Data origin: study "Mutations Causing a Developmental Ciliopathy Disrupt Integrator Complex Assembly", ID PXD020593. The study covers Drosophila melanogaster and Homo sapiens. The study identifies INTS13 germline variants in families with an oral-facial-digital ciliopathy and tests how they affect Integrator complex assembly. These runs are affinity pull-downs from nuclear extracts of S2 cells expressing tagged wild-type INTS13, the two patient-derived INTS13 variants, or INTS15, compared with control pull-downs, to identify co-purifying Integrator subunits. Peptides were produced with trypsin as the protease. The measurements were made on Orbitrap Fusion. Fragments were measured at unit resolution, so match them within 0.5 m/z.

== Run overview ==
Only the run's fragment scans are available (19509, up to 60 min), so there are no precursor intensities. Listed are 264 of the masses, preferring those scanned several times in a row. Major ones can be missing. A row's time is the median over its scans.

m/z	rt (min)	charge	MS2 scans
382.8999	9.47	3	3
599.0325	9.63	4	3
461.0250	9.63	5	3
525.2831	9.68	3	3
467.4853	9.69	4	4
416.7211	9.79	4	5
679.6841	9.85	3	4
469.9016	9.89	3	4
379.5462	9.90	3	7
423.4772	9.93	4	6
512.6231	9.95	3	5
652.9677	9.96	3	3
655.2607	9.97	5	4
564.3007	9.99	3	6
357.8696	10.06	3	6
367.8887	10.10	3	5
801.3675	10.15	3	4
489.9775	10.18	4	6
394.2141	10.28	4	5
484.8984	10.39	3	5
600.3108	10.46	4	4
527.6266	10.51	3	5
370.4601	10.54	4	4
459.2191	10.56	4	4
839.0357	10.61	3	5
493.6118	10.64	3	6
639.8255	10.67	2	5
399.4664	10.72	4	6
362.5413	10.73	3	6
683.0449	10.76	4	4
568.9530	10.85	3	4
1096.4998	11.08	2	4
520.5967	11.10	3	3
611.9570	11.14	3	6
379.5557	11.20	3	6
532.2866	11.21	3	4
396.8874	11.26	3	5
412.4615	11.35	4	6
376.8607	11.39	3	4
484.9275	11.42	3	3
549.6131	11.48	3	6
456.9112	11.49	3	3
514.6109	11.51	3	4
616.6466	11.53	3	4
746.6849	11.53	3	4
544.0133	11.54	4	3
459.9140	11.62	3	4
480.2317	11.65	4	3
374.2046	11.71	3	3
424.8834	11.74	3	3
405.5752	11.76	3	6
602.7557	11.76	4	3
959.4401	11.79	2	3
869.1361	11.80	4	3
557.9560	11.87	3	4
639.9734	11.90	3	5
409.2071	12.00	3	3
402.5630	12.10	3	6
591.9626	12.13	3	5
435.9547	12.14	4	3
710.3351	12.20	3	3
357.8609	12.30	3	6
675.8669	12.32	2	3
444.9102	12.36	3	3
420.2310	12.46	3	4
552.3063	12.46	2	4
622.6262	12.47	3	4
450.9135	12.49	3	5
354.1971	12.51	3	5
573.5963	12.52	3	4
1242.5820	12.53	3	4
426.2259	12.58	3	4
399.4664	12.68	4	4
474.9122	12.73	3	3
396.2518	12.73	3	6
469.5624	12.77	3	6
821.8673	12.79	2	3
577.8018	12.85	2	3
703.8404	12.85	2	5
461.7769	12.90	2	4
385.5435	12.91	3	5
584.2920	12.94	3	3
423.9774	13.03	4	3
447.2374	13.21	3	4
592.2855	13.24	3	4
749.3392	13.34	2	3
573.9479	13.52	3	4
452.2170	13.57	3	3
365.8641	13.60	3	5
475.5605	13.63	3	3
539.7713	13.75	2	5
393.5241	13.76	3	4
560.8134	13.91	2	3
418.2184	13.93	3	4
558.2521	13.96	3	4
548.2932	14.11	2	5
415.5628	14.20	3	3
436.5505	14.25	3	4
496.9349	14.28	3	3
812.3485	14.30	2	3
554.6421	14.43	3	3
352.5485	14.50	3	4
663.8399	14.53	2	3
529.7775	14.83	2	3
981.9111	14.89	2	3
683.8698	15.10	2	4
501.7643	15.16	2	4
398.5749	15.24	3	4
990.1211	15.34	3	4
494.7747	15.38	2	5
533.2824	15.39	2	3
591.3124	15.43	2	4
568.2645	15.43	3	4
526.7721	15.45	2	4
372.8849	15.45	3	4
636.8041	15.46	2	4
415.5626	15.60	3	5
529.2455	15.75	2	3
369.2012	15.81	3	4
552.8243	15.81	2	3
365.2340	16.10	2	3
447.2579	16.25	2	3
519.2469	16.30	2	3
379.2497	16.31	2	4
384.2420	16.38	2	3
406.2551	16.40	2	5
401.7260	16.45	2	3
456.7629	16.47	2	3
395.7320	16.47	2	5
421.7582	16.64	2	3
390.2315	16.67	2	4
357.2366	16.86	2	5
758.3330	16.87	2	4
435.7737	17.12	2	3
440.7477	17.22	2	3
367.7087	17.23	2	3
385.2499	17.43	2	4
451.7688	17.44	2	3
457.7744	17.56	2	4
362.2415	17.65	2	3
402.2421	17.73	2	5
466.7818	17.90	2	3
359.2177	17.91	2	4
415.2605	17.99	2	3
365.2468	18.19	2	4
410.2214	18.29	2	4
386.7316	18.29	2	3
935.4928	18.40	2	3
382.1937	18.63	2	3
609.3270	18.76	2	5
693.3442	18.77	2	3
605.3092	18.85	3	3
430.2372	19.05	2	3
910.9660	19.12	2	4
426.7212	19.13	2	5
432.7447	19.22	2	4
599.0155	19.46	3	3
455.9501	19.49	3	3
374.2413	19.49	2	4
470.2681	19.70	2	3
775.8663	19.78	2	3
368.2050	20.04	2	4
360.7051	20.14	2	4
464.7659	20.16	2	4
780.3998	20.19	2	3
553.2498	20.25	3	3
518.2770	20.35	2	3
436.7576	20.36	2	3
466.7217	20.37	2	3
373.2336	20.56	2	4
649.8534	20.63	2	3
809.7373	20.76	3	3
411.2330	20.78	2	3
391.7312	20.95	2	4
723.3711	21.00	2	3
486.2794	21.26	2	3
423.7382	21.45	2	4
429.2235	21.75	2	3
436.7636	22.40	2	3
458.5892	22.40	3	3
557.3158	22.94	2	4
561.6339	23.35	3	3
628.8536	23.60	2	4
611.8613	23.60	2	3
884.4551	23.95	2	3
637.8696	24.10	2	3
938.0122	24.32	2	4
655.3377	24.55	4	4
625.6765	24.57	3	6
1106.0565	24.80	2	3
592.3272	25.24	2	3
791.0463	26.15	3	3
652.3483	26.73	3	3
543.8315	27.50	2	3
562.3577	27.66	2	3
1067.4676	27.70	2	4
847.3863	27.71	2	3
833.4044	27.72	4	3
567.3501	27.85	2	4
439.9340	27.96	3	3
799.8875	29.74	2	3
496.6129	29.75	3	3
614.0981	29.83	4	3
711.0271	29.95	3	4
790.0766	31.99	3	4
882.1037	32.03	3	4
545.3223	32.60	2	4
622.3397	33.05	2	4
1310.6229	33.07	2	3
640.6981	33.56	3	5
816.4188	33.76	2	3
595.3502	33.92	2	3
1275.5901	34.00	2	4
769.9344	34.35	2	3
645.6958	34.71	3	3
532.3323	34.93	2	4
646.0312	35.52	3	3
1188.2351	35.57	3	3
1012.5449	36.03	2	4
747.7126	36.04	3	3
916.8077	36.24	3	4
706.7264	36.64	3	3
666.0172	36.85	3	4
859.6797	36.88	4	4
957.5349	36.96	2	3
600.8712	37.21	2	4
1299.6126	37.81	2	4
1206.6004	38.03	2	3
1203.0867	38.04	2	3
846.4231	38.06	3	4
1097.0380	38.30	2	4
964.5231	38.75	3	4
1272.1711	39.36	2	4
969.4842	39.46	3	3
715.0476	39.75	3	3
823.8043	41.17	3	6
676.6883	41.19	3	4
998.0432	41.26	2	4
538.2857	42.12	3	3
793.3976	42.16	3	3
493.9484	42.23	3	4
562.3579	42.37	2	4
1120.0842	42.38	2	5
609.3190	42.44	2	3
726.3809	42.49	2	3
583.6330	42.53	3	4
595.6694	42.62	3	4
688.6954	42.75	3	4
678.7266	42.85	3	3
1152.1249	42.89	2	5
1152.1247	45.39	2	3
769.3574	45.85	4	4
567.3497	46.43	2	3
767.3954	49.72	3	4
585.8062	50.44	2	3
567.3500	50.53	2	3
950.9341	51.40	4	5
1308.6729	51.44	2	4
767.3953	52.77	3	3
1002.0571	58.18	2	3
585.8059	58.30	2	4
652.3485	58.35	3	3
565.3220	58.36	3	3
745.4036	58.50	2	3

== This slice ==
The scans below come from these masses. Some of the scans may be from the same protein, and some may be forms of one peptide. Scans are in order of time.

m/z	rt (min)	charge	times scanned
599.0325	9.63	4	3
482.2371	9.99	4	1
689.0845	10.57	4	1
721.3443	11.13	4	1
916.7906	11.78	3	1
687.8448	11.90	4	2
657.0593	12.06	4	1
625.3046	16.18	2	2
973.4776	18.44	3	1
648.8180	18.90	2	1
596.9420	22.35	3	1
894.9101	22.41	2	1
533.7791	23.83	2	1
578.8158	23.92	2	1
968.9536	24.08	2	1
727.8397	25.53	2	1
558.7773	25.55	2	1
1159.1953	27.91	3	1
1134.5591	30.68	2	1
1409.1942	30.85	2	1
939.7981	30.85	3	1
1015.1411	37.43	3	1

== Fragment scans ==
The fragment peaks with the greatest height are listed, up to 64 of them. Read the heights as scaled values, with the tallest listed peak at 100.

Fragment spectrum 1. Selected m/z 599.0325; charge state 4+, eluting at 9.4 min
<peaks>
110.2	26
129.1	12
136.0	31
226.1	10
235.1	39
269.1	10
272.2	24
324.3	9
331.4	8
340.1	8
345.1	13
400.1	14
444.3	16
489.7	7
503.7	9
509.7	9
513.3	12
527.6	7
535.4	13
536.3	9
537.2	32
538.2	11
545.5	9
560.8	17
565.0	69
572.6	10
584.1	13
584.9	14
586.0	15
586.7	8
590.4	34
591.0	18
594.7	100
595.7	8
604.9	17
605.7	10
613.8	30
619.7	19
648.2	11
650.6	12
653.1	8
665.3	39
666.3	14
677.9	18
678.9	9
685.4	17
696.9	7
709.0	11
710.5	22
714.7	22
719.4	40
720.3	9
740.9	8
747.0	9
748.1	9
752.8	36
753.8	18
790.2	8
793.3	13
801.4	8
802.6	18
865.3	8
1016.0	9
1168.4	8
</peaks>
Interpretation: HPQGQNQPHMAPNYQQHQPR [99%]
Annotation: 594.7 (precursor-H2O++++), 719.4 (b13++), 235.1 (b2), 665.3 (y5), 752.8 (y19+++), 537.2 (y4), 136.0 (Y immonium), 613.8 (b11++), 272.2 (y2), 710.5 (b13-H2O++), 619.7 (y10++ or b16+++), 677.9 (y17+++), 802.6 (y13++), 685.4 (y11++), 604.9 (b11-H2O++), 444.3 (b8++), 400.1 (y3), 666.3 (y5 13C), 793.3 (y6), 345.1 (b3-H2O), 538.2 (y4 13C), 269.1 (y4++), 1016.0 (y17++), 865.3 (b15++), 790.2 (b7)

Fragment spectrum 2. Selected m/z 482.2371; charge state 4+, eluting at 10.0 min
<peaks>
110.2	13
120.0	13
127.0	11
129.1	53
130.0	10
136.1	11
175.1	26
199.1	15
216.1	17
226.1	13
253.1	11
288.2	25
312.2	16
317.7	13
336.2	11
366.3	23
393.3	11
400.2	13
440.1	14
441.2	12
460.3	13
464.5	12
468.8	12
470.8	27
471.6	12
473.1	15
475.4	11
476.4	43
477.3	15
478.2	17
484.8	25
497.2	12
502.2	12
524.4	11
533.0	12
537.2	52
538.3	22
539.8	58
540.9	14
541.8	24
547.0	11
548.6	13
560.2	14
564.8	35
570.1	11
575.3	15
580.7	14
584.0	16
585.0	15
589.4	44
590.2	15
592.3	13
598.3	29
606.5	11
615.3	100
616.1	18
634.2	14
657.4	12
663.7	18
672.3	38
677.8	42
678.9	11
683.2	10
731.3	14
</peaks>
Interpretation: QSHYNTIHDVPPPQHR [90%]
Annotation: 539.8 (b9-H2O++), 537.2 (y4), 589.4 (b10-H2O++ or y10-H2O++), 598.3 (y10++ or b10++), 175.1 (y1), 541.8 (y9++), 538.3 (y4 13C), 216.1 (b2), 312.2 (y2), 199.1 (b2-NH3), 634.2 (y5), 731.3 (y6 or b6), 440.1 (y3), 548.6 (b9++), 110.2 (H immonium), 136.1 (Y immonium)

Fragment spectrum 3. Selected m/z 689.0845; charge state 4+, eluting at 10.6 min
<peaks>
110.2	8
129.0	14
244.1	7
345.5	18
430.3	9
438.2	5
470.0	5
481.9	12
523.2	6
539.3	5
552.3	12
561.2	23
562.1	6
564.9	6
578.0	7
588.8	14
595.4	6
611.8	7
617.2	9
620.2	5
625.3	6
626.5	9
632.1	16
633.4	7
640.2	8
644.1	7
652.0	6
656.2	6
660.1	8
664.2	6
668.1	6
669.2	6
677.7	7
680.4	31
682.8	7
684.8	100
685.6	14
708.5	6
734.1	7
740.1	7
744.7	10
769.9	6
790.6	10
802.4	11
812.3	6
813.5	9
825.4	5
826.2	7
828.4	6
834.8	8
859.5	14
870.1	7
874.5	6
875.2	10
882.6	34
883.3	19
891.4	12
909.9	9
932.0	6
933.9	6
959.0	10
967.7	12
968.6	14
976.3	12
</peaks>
Interpretation: QQQHYGSATEHNTNANIGLGASGNRK [90%]
Annotation: 684.8 (precursor-H2O++++), 882.6 (b16-H2O++), 561.2 (y5), 883.3 (b8-NH3), 859.5 (y9), 129.0 (y1-H2O or b2++), 967.7 (b18-H2O++ or b18-NH3++), 891.4 (b16++), 976.3 (b18++), 802.4 (y8), 790.6 (y23+++ or b14-NH3++), 744.7 (y22+++), 430.3 (y9++), 110.2 (H immonium), 562.1 (y5 13C), 668.1 (b5-NH3)

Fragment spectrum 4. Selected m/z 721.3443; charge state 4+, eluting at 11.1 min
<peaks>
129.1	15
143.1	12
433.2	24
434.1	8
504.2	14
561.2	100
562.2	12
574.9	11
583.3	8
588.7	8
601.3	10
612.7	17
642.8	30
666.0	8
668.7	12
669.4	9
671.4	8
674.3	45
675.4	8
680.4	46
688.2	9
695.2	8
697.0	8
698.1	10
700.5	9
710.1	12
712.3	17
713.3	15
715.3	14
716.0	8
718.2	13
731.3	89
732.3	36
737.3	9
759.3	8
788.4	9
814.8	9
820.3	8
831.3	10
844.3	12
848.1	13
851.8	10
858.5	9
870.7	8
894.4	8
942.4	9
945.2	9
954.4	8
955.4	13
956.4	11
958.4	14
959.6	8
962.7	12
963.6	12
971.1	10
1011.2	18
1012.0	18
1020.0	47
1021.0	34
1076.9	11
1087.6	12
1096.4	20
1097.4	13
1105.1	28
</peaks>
Interpretation: EKQQQHYGSATEHNTNANIGLGASGNR [90%]
Annotation: 561.2 (y6), 731.3 (y8), 1020.0 (b18++), 674.3 (y7), 732.3 (y8 13C), 1105.1 (b20++), 433.2 (y4), 504.2 (y5), 958.4 (y10), 562.2 (y6 13C), 844.3 (y9), 971.1 (y20++), 942.4 (b7 or y19++), 737.3 (b20+++), 675.4 (y7 13C), 820.3 (b14++), 870.7 (b15++), 434.1 (y4 13C)

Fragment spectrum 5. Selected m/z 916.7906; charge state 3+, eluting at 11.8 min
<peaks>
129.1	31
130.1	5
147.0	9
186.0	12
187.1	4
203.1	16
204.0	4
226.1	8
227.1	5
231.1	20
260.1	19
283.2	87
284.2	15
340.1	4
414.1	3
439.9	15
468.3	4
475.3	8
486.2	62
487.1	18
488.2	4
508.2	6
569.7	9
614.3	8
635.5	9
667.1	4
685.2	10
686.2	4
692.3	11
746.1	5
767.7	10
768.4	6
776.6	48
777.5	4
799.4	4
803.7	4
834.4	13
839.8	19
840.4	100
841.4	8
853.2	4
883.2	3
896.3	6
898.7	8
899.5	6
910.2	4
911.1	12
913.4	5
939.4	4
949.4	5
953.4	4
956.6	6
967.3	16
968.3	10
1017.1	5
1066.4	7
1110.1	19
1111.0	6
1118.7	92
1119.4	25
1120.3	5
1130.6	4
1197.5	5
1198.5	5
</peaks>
Interpretation: TEPGKPGAVDSSAPAGGNQNNNAKPEIK [99%]
Annotation: 840.4 (y26+++), 1118.7 (y23++), 486.2 (y4), 776.6 (y15++), 129.1 (y1-H2O), 231.1 (b2), 260.1 (y2), 487.1 (y4 13C), 203.1 (a2), 692.3 (y13++), 147.0 (y1), 635.5 (y11++), 614.3 (y5), 956.6 (y19++), 1197.5 (b13), 913.4 (y8), 468.3 (y4-H2O), 799.4 (y7)

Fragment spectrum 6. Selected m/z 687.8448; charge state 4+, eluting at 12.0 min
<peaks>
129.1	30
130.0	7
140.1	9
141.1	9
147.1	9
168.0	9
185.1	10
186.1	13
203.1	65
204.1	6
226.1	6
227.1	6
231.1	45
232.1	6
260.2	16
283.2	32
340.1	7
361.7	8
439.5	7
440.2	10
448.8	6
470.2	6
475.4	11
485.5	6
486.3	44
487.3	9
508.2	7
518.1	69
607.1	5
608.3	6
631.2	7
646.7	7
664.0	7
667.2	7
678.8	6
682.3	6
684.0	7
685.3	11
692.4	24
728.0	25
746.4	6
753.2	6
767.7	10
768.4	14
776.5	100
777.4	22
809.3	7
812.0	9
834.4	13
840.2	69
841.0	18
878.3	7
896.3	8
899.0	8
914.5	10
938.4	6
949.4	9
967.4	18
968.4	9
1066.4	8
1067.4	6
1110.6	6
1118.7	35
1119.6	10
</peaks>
Same neutral mass as scan 5, at another charge and at about the same time. Shared peaks include scan 5's b2, y1, y2, y4, y13++, y15++, y23++ and y26+++.
Interpretation: TEPGKPGAVDSSAPAGGNQNNNAKPEIK [90%]
Annotation: 776.5 (y15++), 840.2 (y26+++), 518.1 (y15+++), 203.1 (a2), 231.1 (b2), 486.3 (y4), 1118.7 (y23++), 129.1 (y1-H2O), 728.0 (y14++), 692.4 (y13++), 260.2 (y2), 685.3 (y6), 487.3 (y4 13C), 812.0 (y16++), 147.1 (y1), 899.0 (y18++), 664.0 (y12++), 667.2 (b7)

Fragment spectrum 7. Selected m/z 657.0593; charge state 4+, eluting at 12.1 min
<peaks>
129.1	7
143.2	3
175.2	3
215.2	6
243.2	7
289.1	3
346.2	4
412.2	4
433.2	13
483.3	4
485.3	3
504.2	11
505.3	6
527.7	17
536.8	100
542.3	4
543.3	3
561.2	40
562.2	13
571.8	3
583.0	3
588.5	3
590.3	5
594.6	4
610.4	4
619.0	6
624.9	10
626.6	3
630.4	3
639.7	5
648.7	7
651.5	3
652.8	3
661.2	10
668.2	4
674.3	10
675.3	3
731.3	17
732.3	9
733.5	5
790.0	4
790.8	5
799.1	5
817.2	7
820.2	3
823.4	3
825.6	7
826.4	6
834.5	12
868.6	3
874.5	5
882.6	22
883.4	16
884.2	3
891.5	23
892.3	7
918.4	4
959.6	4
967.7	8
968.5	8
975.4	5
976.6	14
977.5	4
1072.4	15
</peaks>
Against scan 3, this peptide measures about 128.10 Da lighter. Shared peaks include scan 3's b16++ and b18++. Shifted by that mass: that scan's y5 to 433.2 (y4 here), y8 to 674.3 (y7 here), y9 to 731.3 (y8 here).
Interpretation: QQQHYGSATEHNTNANIGLGASGNR [99%]
Annotation: 561.2 (y6), 891.5 (b16++), 731.3 (y8), 976.6 (b18++), 433.2 (y4), 562.2 (y6 13C), 834.5 (b15++), 504.2 (y5), 674.3 (y7), 732.3 (y8 13C), 346.2 (y3), 668.2 (b5-NH3), 175.2 (y1), 289.1 (y2), 675.3 (y7 13C)

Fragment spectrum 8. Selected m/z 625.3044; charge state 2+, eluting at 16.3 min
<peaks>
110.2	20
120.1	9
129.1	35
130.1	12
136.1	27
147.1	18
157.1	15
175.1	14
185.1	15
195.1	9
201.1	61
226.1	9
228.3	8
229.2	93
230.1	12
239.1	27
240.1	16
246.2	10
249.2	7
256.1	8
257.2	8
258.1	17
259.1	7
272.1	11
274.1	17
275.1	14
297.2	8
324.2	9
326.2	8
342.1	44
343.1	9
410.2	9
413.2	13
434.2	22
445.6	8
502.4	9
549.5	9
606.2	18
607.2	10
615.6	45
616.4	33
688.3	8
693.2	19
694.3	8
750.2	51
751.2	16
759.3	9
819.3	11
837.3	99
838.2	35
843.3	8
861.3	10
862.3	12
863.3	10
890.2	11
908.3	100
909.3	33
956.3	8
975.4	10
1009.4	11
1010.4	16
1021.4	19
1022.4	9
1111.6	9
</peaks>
Interpretation: DLLASGSGDSTAR [99%]
Annotation: 908.3 (y10), 837.3 (y9), 229.2 (b2), 201.1 (a2), 750.2 (y8), 342.1 (b3), 838.2 (y9 13C), 909.3 (y10 13C), 434.2 (y4), 693.2 (y7), 1021.4 (y11), 606.2 (y6), 751.2 (y8 13C), 157.1 (y1-H2O), 175.1 (y1), 413.2 (b4), 819.3 (y9-H2O), 246.2 (y2), 1022.4 (y11 13C), 324.2 (b3-H2O), 694.3 (y7 13C)

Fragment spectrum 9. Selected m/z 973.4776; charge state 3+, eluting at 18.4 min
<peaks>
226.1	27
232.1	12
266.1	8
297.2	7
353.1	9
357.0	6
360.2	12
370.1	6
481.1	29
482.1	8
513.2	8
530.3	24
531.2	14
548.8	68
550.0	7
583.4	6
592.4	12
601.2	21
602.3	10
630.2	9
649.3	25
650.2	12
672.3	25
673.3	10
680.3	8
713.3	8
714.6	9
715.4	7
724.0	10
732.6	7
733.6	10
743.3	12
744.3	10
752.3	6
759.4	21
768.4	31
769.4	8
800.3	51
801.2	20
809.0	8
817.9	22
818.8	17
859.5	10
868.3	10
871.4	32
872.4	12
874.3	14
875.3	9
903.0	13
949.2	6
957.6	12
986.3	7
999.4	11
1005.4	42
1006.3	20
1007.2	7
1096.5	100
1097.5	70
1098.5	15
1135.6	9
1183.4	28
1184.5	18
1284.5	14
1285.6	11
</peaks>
Interpretation: SQHQPAPGAMPSTSSAVTSPQAGAAAGLQGR [99%]
Annotation: 1096.5 (y12), 1097.5 (y12 13C), 548.8 (y12++), 800.3 (y9), 1005.4 (b10), 871.4 (y10), 768.4 (b16++), 481.1 (b4), 1183.4 (y13), 672.3 (y7), 649.3 (b6), 530.3 (y5), 817.9 (b17++), 601.2 (y6), 759.4 (b16-H2O++), 801.2 (y9 13C), 1006.3 (b10 13C), 1184.5 (y13 13C), 1284.5 (y14), 874.3 (b9), 903.0 (b19-H2O++), 650.2 (b6 13C), 360.2 (y3), 872.4 (y10 13C), 957.6 (y21++), 592.4 (y13++), 743.3 (y8), 232.1 (y2), 999.4 (y11), 1285.6 (y14 13C), 868.3 (b18++), 673.3 (y7 13C), 859.5 (b18-H2O++), 602.3 (y6 13C), 875.3 (b9 13C), 1135.6 (y25++), 353.1 (b3), 513.2 (y5-NH3), 482.1 (b4 13C), 809.0 (b17-H2O++), 732.6 (b15++)

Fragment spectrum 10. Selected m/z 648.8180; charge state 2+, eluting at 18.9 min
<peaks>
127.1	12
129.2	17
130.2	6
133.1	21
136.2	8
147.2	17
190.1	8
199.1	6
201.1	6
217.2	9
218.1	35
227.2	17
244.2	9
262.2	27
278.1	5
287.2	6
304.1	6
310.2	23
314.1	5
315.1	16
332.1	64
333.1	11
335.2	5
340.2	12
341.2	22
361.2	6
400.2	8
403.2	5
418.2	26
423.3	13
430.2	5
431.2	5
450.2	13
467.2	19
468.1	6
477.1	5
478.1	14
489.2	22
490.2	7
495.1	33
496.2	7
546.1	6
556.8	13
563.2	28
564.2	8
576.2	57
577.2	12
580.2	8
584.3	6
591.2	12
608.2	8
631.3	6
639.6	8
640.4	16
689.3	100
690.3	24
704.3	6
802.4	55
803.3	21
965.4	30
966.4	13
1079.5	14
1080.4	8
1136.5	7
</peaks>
Interpretation: C(cam)GNYILSAGVDK [99%]
Annotation: 689.3 (y7), 332.1 (b3), 576.2 (y6), 802.4 (y8), 218.1 (b2), 495.1 (b4), 965.4 (y9), 262.2 (y2), 418.2 (y4), 690.3 (y7 13C), 489.2 (y5), 133.1 (a1), 803.3 (y8 13C), 467.2 (a4), 147.2 (y1), 129.2 (y1-H2O), 315.1 (b3-NH3), 478.1 (b4-NH3), 1079.5 (y10), 966.4 (y9 13C), 577.2 (y6 13C), 591.2 (b5-NH3), 244.2 (y2-H2O), 1080.4 (y10 13C), 580.2 (a5), 639.6 (precursor-H2O++), 190.1 (a2), 136.2 (Y immonium), 608.2 (b5), 400.2 (y4-H2O), 496.2 (b4 13C), 490.2 (y5 13C), 1136.5 (y11), 361.2 (y3), 304.1 (a3), 704.3 (b6-NH3), 314.1 (b3-H2O), 477.1 (b4-H2O)

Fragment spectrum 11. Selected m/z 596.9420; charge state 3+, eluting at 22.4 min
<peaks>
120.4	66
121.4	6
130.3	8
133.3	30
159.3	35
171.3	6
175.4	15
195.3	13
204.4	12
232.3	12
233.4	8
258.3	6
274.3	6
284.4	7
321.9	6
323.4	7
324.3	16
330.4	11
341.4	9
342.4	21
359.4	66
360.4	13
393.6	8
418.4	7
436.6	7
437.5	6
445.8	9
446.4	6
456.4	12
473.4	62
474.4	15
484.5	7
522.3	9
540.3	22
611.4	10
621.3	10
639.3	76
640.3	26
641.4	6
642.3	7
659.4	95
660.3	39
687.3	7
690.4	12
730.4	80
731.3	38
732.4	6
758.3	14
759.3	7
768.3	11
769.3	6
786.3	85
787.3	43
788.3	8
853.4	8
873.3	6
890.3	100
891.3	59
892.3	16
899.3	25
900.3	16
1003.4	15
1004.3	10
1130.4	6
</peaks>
Interpretation: GHESEVFIC(cam)AWNPSR [99%]
Annotation: 890.3 (y7), 659.4 (y5), 786.3 (b7), 730.4 (y6), 639.3 (b6), 359.4 (y3), 120.4 (F immonium), 473.4 (y4), 891.3 (y7 13C), 787.3 (b7 13C), 660.3 (y5 13C), 731.3 (y6 13C), 159.3 (W immonium), 640.3 (b6 13C), 899.3 (b8), 540.3 (b5), 342.4 (y3-NH3), 900.3 (b8 13C), 324.3 (b3), 1003.4 (y8), 474.4 (y4 13C), 175.4 (y1), 195.3 (b2), 360.4 (y3 13C), 456.4 (y4-NH3), 330.4 (y5++), 768.3 (b7-H2O), 611.4 (a6), 1004.3 (y8 13C), 621.3 (b6-H2O), 341.4 (y3-H2O), 445.8 (y7++), 522.3 (b5-H2O), 393.6 (b7++), 642.3 (y5-NH3), 1130.4 (b10), 769.3 (b7-H2O 13C)

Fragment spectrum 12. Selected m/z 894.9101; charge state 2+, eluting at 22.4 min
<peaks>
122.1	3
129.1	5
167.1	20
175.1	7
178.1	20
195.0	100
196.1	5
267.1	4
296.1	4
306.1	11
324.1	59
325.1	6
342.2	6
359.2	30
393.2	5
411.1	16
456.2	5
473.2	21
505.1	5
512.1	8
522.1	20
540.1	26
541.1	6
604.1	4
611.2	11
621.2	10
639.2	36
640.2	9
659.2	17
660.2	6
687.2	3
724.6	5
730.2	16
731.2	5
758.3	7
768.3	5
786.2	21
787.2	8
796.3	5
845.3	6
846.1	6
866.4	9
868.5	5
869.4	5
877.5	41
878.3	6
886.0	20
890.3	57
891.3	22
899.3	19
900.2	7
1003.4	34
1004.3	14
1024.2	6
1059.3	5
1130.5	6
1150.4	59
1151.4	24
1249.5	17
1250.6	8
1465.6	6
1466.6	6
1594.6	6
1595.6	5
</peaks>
The same neutral mass as scan 11, at another charge and at about the same time. Recurring here: that scan's b10, y1, y3, y4, y5, y6, y7 and y8.
Interpretation: GHESEVFIC(cam)AWNPSR [99%]
Annotation: 195.0 (b2), 324.1 (b3), 1150.4 (y9), 890.3 (y7), 639.2 (b6), 1003.4 (y8), 359.2 (y3), 540.1 (b5), 1151.4 (y9 13C), 891.3 (y7 13C), 473.2 (y4), 786.2 (b7), 522.1 (b5-H2O), 167.1 (a2), 886.0 (precursor-H2O++), 899.3 (b8), 659.2 (y5), 1249.5 (y10), 730.2 (y6), 411.1 (b4), 1004.3 (y8 13C), 611.2 (a6), 306.1 (b3-H2O), 621.2 (b6-H2O), 640.2 (b6 13C), 866.4 (y14++), 787.2 (b7 13C), 512.1 (a5), 1250.6 (y10 13C), 175.1 (y1), 900.2 (b8 13C), 758.3 (a7), 342.2 (y3-NH3), 1465.6 (y12), 1594.6 (y13), 1466.6 (y12 13C), 660.2 (y5 13C), 541.1 (b5 13C), 1130.5 (b10), 768.3 (b7-H2O), 1059.3 (b9), 456.2 (y4-NH3), 1595.6 (y13 13C), 731.2 (y6 13C), 393.2 (b4-H2O), 296.1 (a3)

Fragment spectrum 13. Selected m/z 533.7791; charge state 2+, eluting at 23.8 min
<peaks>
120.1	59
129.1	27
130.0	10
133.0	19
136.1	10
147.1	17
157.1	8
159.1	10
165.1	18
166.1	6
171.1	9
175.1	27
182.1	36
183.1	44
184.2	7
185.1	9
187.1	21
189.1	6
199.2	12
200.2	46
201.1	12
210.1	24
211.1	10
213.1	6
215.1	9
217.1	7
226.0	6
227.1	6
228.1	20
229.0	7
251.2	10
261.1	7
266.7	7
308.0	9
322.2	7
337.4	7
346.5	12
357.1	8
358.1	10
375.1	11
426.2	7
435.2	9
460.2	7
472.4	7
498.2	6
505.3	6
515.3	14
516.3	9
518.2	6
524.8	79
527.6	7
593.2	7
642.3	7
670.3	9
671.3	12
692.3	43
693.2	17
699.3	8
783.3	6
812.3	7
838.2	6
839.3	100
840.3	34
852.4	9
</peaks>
Interpretation: QVFC(cam)PLFR [99%]
Annotation: 839.3 (y6), 524.8 (precursor-H2O++), 120.1 (F immonium), 200.2 (a2), 692.3 (y5), 840.3 (y6 13C), 175.1 (y1), 210.1 (b2-H2O), 228.1 (b2), 693.2 (y5 13C), 515.3 (y4-NH3), 375.1 (b3), 358.1 (b3-NH3), 435.2 (y3), 357.1 (b3-H2O), 157.1 (y1-H2O), 322.2 (y2), 266.7 (y4++), 518.2 (b4-NH3)

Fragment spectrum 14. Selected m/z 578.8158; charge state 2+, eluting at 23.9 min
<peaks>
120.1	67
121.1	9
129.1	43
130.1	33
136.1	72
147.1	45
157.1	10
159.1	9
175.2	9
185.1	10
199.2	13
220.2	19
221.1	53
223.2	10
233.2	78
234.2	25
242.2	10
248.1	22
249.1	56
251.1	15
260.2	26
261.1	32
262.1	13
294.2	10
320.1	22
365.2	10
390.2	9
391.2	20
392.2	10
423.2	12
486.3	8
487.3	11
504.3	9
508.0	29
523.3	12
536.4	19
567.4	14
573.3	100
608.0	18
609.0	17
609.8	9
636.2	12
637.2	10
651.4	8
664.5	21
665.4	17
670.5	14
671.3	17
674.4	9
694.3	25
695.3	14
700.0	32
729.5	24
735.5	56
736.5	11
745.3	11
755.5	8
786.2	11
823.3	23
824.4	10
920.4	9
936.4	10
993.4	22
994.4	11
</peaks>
Interpretation: YGLEGTLYLK [99%]
Annotation: 221.1 (b2), 147.1 (y1), 129.1 (y1-H2O), 260.2 (y2), 694.3 (y6), 823.3 (y7), 993.4 (y9 or b9-NH3), 536.4 (y4), 695.3 (y6 13C), 423.2 (y3), 936.4 (y8), 242.2 (y2-H2O), 824.4 (y7 13C)

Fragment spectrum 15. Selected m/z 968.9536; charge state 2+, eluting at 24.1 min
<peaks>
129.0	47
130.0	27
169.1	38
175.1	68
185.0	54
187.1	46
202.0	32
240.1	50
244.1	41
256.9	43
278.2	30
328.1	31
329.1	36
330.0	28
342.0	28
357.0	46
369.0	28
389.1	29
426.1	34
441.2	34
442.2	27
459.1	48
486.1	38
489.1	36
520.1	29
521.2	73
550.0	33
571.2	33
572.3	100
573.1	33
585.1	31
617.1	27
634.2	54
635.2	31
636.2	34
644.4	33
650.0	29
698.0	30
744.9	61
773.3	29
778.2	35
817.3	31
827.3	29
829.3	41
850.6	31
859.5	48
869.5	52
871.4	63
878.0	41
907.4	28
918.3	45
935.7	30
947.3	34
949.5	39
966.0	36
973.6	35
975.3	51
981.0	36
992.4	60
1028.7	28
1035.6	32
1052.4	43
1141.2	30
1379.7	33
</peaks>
Interpretation: TTQQVEEENMLINEMK [99%]
Annotation: 521.2 (y4), 175.1 (a2), 992.4 (y8), 634.2 (y5), 185.0 (b2-H2O), 459.1 (b4), 129.0 (y1-H2O), 918.3 (y15++), 441.2 (b4-H2O), 1379.7 (y11), 278.2 (y2), 389.1 (y3-H2O)

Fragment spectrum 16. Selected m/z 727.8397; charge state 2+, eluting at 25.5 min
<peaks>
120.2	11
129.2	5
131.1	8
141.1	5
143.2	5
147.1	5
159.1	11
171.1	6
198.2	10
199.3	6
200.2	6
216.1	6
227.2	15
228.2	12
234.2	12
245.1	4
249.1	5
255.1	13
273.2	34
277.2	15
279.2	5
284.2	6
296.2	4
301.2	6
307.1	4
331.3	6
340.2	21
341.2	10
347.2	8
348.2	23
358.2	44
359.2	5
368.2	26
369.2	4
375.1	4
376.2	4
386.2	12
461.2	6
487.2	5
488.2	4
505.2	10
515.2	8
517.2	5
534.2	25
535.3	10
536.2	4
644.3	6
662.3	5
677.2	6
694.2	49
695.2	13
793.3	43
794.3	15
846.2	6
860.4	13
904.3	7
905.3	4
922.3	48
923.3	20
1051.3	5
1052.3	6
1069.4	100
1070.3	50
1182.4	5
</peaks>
Interpretation: GTGGIFEVC(cam)WNSK [99%]
Annotation: 1069.4 (y8), 1070.3 (y8 13C), 694.2 (y5), 922.3 (y7), 358.2 (a5), 793.3 (y6), 273.2 (b4), 368.2 (b5-H2O), 534.2 (y4), 348.2 (y3), 923.3 (y7 13C), 794.3 (y6 13C), 255.1 (b4-H2O), 695.2 (y5 13C), 386.2 (b5), 234.2 (y2), 120.2 (F immonium), 535.3 (y4 13C), 198.2 (b3-H2O), 505.2 (a6), 131.1 (a2), 515.2 (b6-H2O), 677.2 (y5-NH3), 644.3 (b7-H2O), 1052.3 (y8-NH3), 662.3 (b7), 517.2 (y4-NH3), 141.1 (b2-H2O), 1182.4 (y9), 147.1 (y1), 369.2 (b5-H2O 13C), 245.1 (a4)

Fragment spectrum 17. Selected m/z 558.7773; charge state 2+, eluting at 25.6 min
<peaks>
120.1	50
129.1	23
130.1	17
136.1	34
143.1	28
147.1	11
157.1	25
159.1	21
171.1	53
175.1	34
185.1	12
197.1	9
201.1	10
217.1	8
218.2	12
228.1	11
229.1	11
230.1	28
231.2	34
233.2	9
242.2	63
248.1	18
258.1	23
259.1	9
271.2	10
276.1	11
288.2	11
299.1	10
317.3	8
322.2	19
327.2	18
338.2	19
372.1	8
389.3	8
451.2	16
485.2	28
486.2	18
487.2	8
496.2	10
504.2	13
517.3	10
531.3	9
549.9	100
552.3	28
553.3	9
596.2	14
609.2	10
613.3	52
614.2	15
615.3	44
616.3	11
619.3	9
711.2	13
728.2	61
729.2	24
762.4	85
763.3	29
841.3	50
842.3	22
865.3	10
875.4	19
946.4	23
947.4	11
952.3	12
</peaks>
Interpretation: QFLDQYFR [99%]
Annotation: 549.9 (precursor-H2O++), 728.2 (y5), 613.3 (y4), 841.3 (y6), 120.1 (F immonium), 136.1 (Y immonium), 175.1 (y1), 485.2 (y3), 729.2 (y5 13C), 258.1 (b2-H2O), 842.3 (y6 13C), 322.2 (y2), 248.1 (a2), 596.2 (y4-NH3), 711.2 (y5-NH3), 504.2 (b4), 276.1 (b2), 372.1 (b3-NH3), 389.3 (b3)

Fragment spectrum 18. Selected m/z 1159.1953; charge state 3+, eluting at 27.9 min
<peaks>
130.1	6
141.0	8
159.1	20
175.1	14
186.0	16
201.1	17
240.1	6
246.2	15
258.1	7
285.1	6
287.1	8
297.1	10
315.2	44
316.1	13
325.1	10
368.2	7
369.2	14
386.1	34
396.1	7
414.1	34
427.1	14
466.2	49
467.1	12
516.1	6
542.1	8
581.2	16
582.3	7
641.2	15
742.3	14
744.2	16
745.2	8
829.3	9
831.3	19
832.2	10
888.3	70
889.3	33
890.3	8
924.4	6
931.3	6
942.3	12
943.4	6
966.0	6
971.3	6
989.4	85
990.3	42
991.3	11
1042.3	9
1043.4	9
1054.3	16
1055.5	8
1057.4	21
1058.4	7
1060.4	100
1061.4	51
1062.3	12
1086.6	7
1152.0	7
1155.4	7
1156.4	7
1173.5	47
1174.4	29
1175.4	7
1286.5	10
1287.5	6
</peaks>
Interpretation: GGAEVPSNKDVTSLDWNC(cam)DGSLLATGSYDGYAR [99%]
Annotation: 1060.4 (y10), 989.4 (y9), 888.3 (y8), 1061.4 (y10 13C), 466.2 (y4), 1173.5 (y11), 315.2 (b4), 990.3 (y9 13C), 414.1 (b5), 386.1 (a5), 889.3 (y8 13C), 1174.4 (y11 13C), 159.1 (W immonium), 831.3 (y7), 581.2 (y5), 744.2 (y6), 186.0 (b3), 1054.3 (b11), 246.2 (y2), 175.1 (y1), 467.1 (y4 13C), 1286.5 (y12), 297.1 (b4-H2O), 832.2 (y7 13C), 1042.3 (y10-H2O), 829.3 (b16++), 287.1 (a4), 1055.5 (b11 13C), 745.2 (y6 13C), 1156.4 (y11-NH3), 582.3 (y5 13C), 396.1 (b5-H2O), 1086.6 (b21-H2O++), 1287.5 (y12 13C), 966.0 (b18++), 971.3 (y9-H2O)

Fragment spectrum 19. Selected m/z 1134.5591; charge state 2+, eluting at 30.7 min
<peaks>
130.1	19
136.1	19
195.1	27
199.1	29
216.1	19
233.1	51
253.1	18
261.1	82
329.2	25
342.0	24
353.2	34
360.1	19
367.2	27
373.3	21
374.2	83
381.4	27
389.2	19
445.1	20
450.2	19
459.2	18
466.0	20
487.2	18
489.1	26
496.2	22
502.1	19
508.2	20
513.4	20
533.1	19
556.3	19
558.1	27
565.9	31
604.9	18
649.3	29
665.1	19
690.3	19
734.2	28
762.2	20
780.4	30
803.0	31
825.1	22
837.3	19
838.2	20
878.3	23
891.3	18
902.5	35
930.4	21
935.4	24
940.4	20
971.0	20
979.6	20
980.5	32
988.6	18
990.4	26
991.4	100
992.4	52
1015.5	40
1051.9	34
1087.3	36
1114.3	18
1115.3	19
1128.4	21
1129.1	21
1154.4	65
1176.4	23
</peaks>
Interpretation: IFLIDC(cam)PGVVYPTAETDTEK [90%]
Annotation: 991.4 (y9), 374.2 (b3), 261.1 (b2), 1154.4 (y10), 992.4 (y9 13C), 233.1 (a2), 1015.5 (b9), 734.2 (a6), 136.1 (Y immonium), 360.1 (y3-NH3), 459.2 (a4), 487.2 (b4)

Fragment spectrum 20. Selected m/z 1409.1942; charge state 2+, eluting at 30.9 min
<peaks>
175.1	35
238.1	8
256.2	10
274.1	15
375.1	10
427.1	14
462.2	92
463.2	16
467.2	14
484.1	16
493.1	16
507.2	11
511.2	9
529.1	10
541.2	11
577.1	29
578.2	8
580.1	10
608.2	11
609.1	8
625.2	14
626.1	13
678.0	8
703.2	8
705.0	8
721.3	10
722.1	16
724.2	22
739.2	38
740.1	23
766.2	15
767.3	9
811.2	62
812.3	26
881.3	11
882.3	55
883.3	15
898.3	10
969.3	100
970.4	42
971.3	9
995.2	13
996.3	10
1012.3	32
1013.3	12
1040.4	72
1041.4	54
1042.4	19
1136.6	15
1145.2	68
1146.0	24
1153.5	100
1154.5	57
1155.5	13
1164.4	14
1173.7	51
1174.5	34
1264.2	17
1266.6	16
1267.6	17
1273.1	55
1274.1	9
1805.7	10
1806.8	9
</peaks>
Interpretation: WSPTGPGTNNPNTNLILASASFDSTVR [99%]
Annotation: 969.3 (y9), 1153.5 (y11), 462.2 (y4), 1040.4 (y10), 1145.2 (y22++), 811.2 (y7), 1154.5 (y11 13C), 882.3 (y8), 1273.1 (y25++), 1041.4 (y10 13C), 1173.7 (y23++), 970.4 (y9 13C), 175.1 (y1), 1012.3 (b10), 577.1 (y5), 812.3 (y7 13C), 724.2 (y6), 1266.6 (y12), 463.2 (y4 13C), 883.3 (y8 13C), 766.2 (b8-H2O), 274.1 (y2 or b2), 995.2 (b10-NH3), 1013.3 (b10 13C), 608.2 (b6-H2O), 881.3 (b9-NH3), 898.3 (b9), 375.1 (y3), 996.3 (b10-NH3 13C), 529.1 (b5), 511.2 (b5-H2O), 767.3 (b8-H2O 13C), 578.2 (y5 13C)

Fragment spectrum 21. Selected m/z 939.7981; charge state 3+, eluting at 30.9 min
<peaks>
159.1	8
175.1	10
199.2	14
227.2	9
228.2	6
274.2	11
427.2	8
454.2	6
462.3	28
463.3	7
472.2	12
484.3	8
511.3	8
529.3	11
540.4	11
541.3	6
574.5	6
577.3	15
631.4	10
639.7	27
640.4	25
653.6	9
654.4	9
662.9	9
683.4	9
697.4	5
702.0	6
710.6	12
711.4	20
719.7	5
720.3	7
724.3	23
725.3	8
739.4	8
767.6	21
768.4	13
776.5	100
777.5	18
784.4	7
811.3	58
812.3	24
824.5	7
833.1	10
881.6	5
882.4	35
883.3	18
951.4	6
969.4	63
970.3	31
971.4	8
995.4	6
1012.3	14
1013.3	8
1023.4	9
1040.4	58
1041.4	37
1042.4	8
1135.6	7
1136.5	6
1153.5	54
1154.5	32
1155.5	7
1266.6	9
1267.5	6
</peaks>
Same neutral mass as scan 20, at another charge and at about the same time. Recurring here: scan 20's y5, y6, y7, y8, y9, y10, y11 and y12.
Interpretation: WSPTGPGTNNPNTNLILASASFDSTVR [99%]
Annotation: 776.5 (b15++), 969.4 (y9), 1040.4 (y10), 811.3 (y7), 1153.5 (y11), 1041.4 (y10 13C), 882.4 (y8), 1154.5 (y11 13C), 970.3 (y9 13C), 462.3 (y4), 812.3 (y7 13C), 724.3 (y6), 767.6 (b15-H2O++), 883.3 (y8 13C), 577.3 (y5), 1012.3 (b10), 472.2 (b4), 274.2 (y2 or b2), 529.3 (b5), 833.1 (b16++), 175.1 (y1), 683.4 (b7), 1023.4 (y10-NH3), 1266.6 (y12), 662.9 (b13++), 725.3 (y6 13C), 1013.3 (b10 13C), 511.3 (b5-H2O), 1135.6 (y11-H2O), 463.3 (y4 13C), 784.4 (b8), 454.2 (b4-H2O), 1267.5 (y12 13C), 719.7 (b14++)

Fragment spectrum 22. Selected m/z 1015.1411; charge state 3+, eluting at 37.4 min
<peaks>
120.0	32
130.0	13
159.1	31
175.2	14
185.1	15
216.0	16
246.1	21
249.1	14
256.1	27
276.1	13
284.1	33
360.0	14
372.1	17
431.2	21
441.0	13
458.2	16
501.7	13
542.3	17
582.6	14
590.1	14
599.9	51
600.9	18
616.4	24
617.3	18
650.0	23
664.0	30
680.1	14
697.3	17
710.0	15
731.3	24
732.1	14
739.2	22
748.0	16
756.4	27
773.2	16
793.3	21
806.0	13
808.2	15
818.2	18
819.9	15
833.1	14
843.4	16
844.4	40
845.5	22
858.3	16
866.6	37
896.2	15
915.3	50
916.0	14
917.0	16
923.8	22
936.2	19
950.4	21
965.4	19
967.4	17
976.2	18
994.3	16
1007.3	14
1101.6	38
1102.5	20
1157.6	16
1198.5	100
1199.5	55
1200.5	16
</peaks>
Interpretation: GPWHDQSQFFQWMGLPWALDNAAANR [99%]
Annotation: 1198.5 (y11), 1199.5 (y11 13C), 599.9 (y11++), 915.3 (y9), 844.4 (y8), 1101.6 (y10), 866.6 (b14++), 120.0 (F immonium), 159.1 (W immonium), 731.3 (y7), 616.4 (y6), 845.5 (y8 13C), 923.8 (b15++), 431.2 (y4), 1102.5 (y10 13C), 936.2 (b8), 542.3 (b9++), 216.0 (y4++), 458.2 (y9++), 843.4 (y15++), 808.2 (b7), 680.1 (b11++), 175.2 (y1), 360.0 (y3), 732.1 (y7 13C)

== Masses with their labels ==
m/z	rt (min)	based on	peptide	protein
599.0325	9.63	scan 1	HPQGQNQPHMAPNYQQHQPR	Larp4B
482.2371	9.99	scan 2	QSHYNTIHDVPPPQHR	Larp4B
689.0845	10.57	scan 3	QQQHYGSATEHNTNANIGLGASGNRK	Larp4B
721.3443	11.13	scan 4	EKQQQHYGSATEHNTNANIGLGASGNR	Larp4B
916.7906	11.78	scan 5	TEPGKPGAVDSSAPAGGNQNNNAKPEIK	ebi
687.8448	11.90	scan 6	TEPGKPGAVDSSAPAGGNQNNNAKPEIK	ebi
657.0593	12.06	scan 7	QQQHYGSATEHNTNANIGLGASGNR	Larp4B
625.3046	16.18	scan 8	DLLASGSGDSTAR	ebi (or a close relative)
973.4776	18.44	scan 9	SQHQPAPGAMPSTSSAVTSPQAGAAAGLQGR	sbr
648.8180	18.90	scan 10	C(cam)GNYILSAGVDK	ebi
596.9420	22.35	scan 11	GHESEVFIC(cam)AWNPSR	ebi
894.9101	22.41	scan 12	GHESEVFIC(cam)AWNPSR	ebi
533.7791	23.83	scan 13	QVFC(cam)PLFR	sbr
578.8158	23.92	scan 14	YGLEGTLYLK	Dis3
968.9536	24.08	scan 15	TTQQVEEENMLINEMK	DMAP1
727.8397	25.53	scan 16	GTGGIFEVC(cam)WNSK	ebi
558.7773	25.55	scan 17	QFLDQYFR	sbr
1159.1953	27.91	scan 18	GGAEVPSNKDVTSLDWNC(cam)DGSLLATGSYDGYAR	ebi
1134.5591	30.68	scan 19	IFLIDC(cam)PGVVYPTAETDTEK	Ns2
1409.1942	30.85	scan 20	WSPTGPGTNNPNTNLILASASFDSTVR	ebi
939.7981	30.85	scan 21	WSPTGPGTNNPNTNLILASASFDSTVR	ebi
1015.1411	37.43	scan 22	GPWHDQSQFFQWMGLPWALDNAAANR	IP13321p (Q9W4C1)

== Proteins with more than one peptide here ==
- Scans 1, 2, 3, 4 and 7: 5 peptides of La-related protein Larp4B (Larp4B, Q9I7T7, Drosophila melanogaster). These scans cover residues 899-914, 1182-1201 and 1498-1525 of its 1531 residues.
- Scans 5, 6, 8, 10, 11, 12, 16, 18, 20 and 21: 7 peptides of F-box-like/WD repeat-containing protein ebi (ebi, Q95RJ9, Drosophila melanogaster). These scans cover residues 98-125, 353-380, 403-435, 462-473, 584-610 and 667-679 of its 700 residues. 1 of the peptides could also come from a close relative.
- Scans 9, 13 and 17: 3 peptides of Nuclear RNA export factor 1 (sbr, Q9U1H9, Drosophila melanogaster). These scans cover residues 231-238, 378-385 and 543-573 of its 672 residues.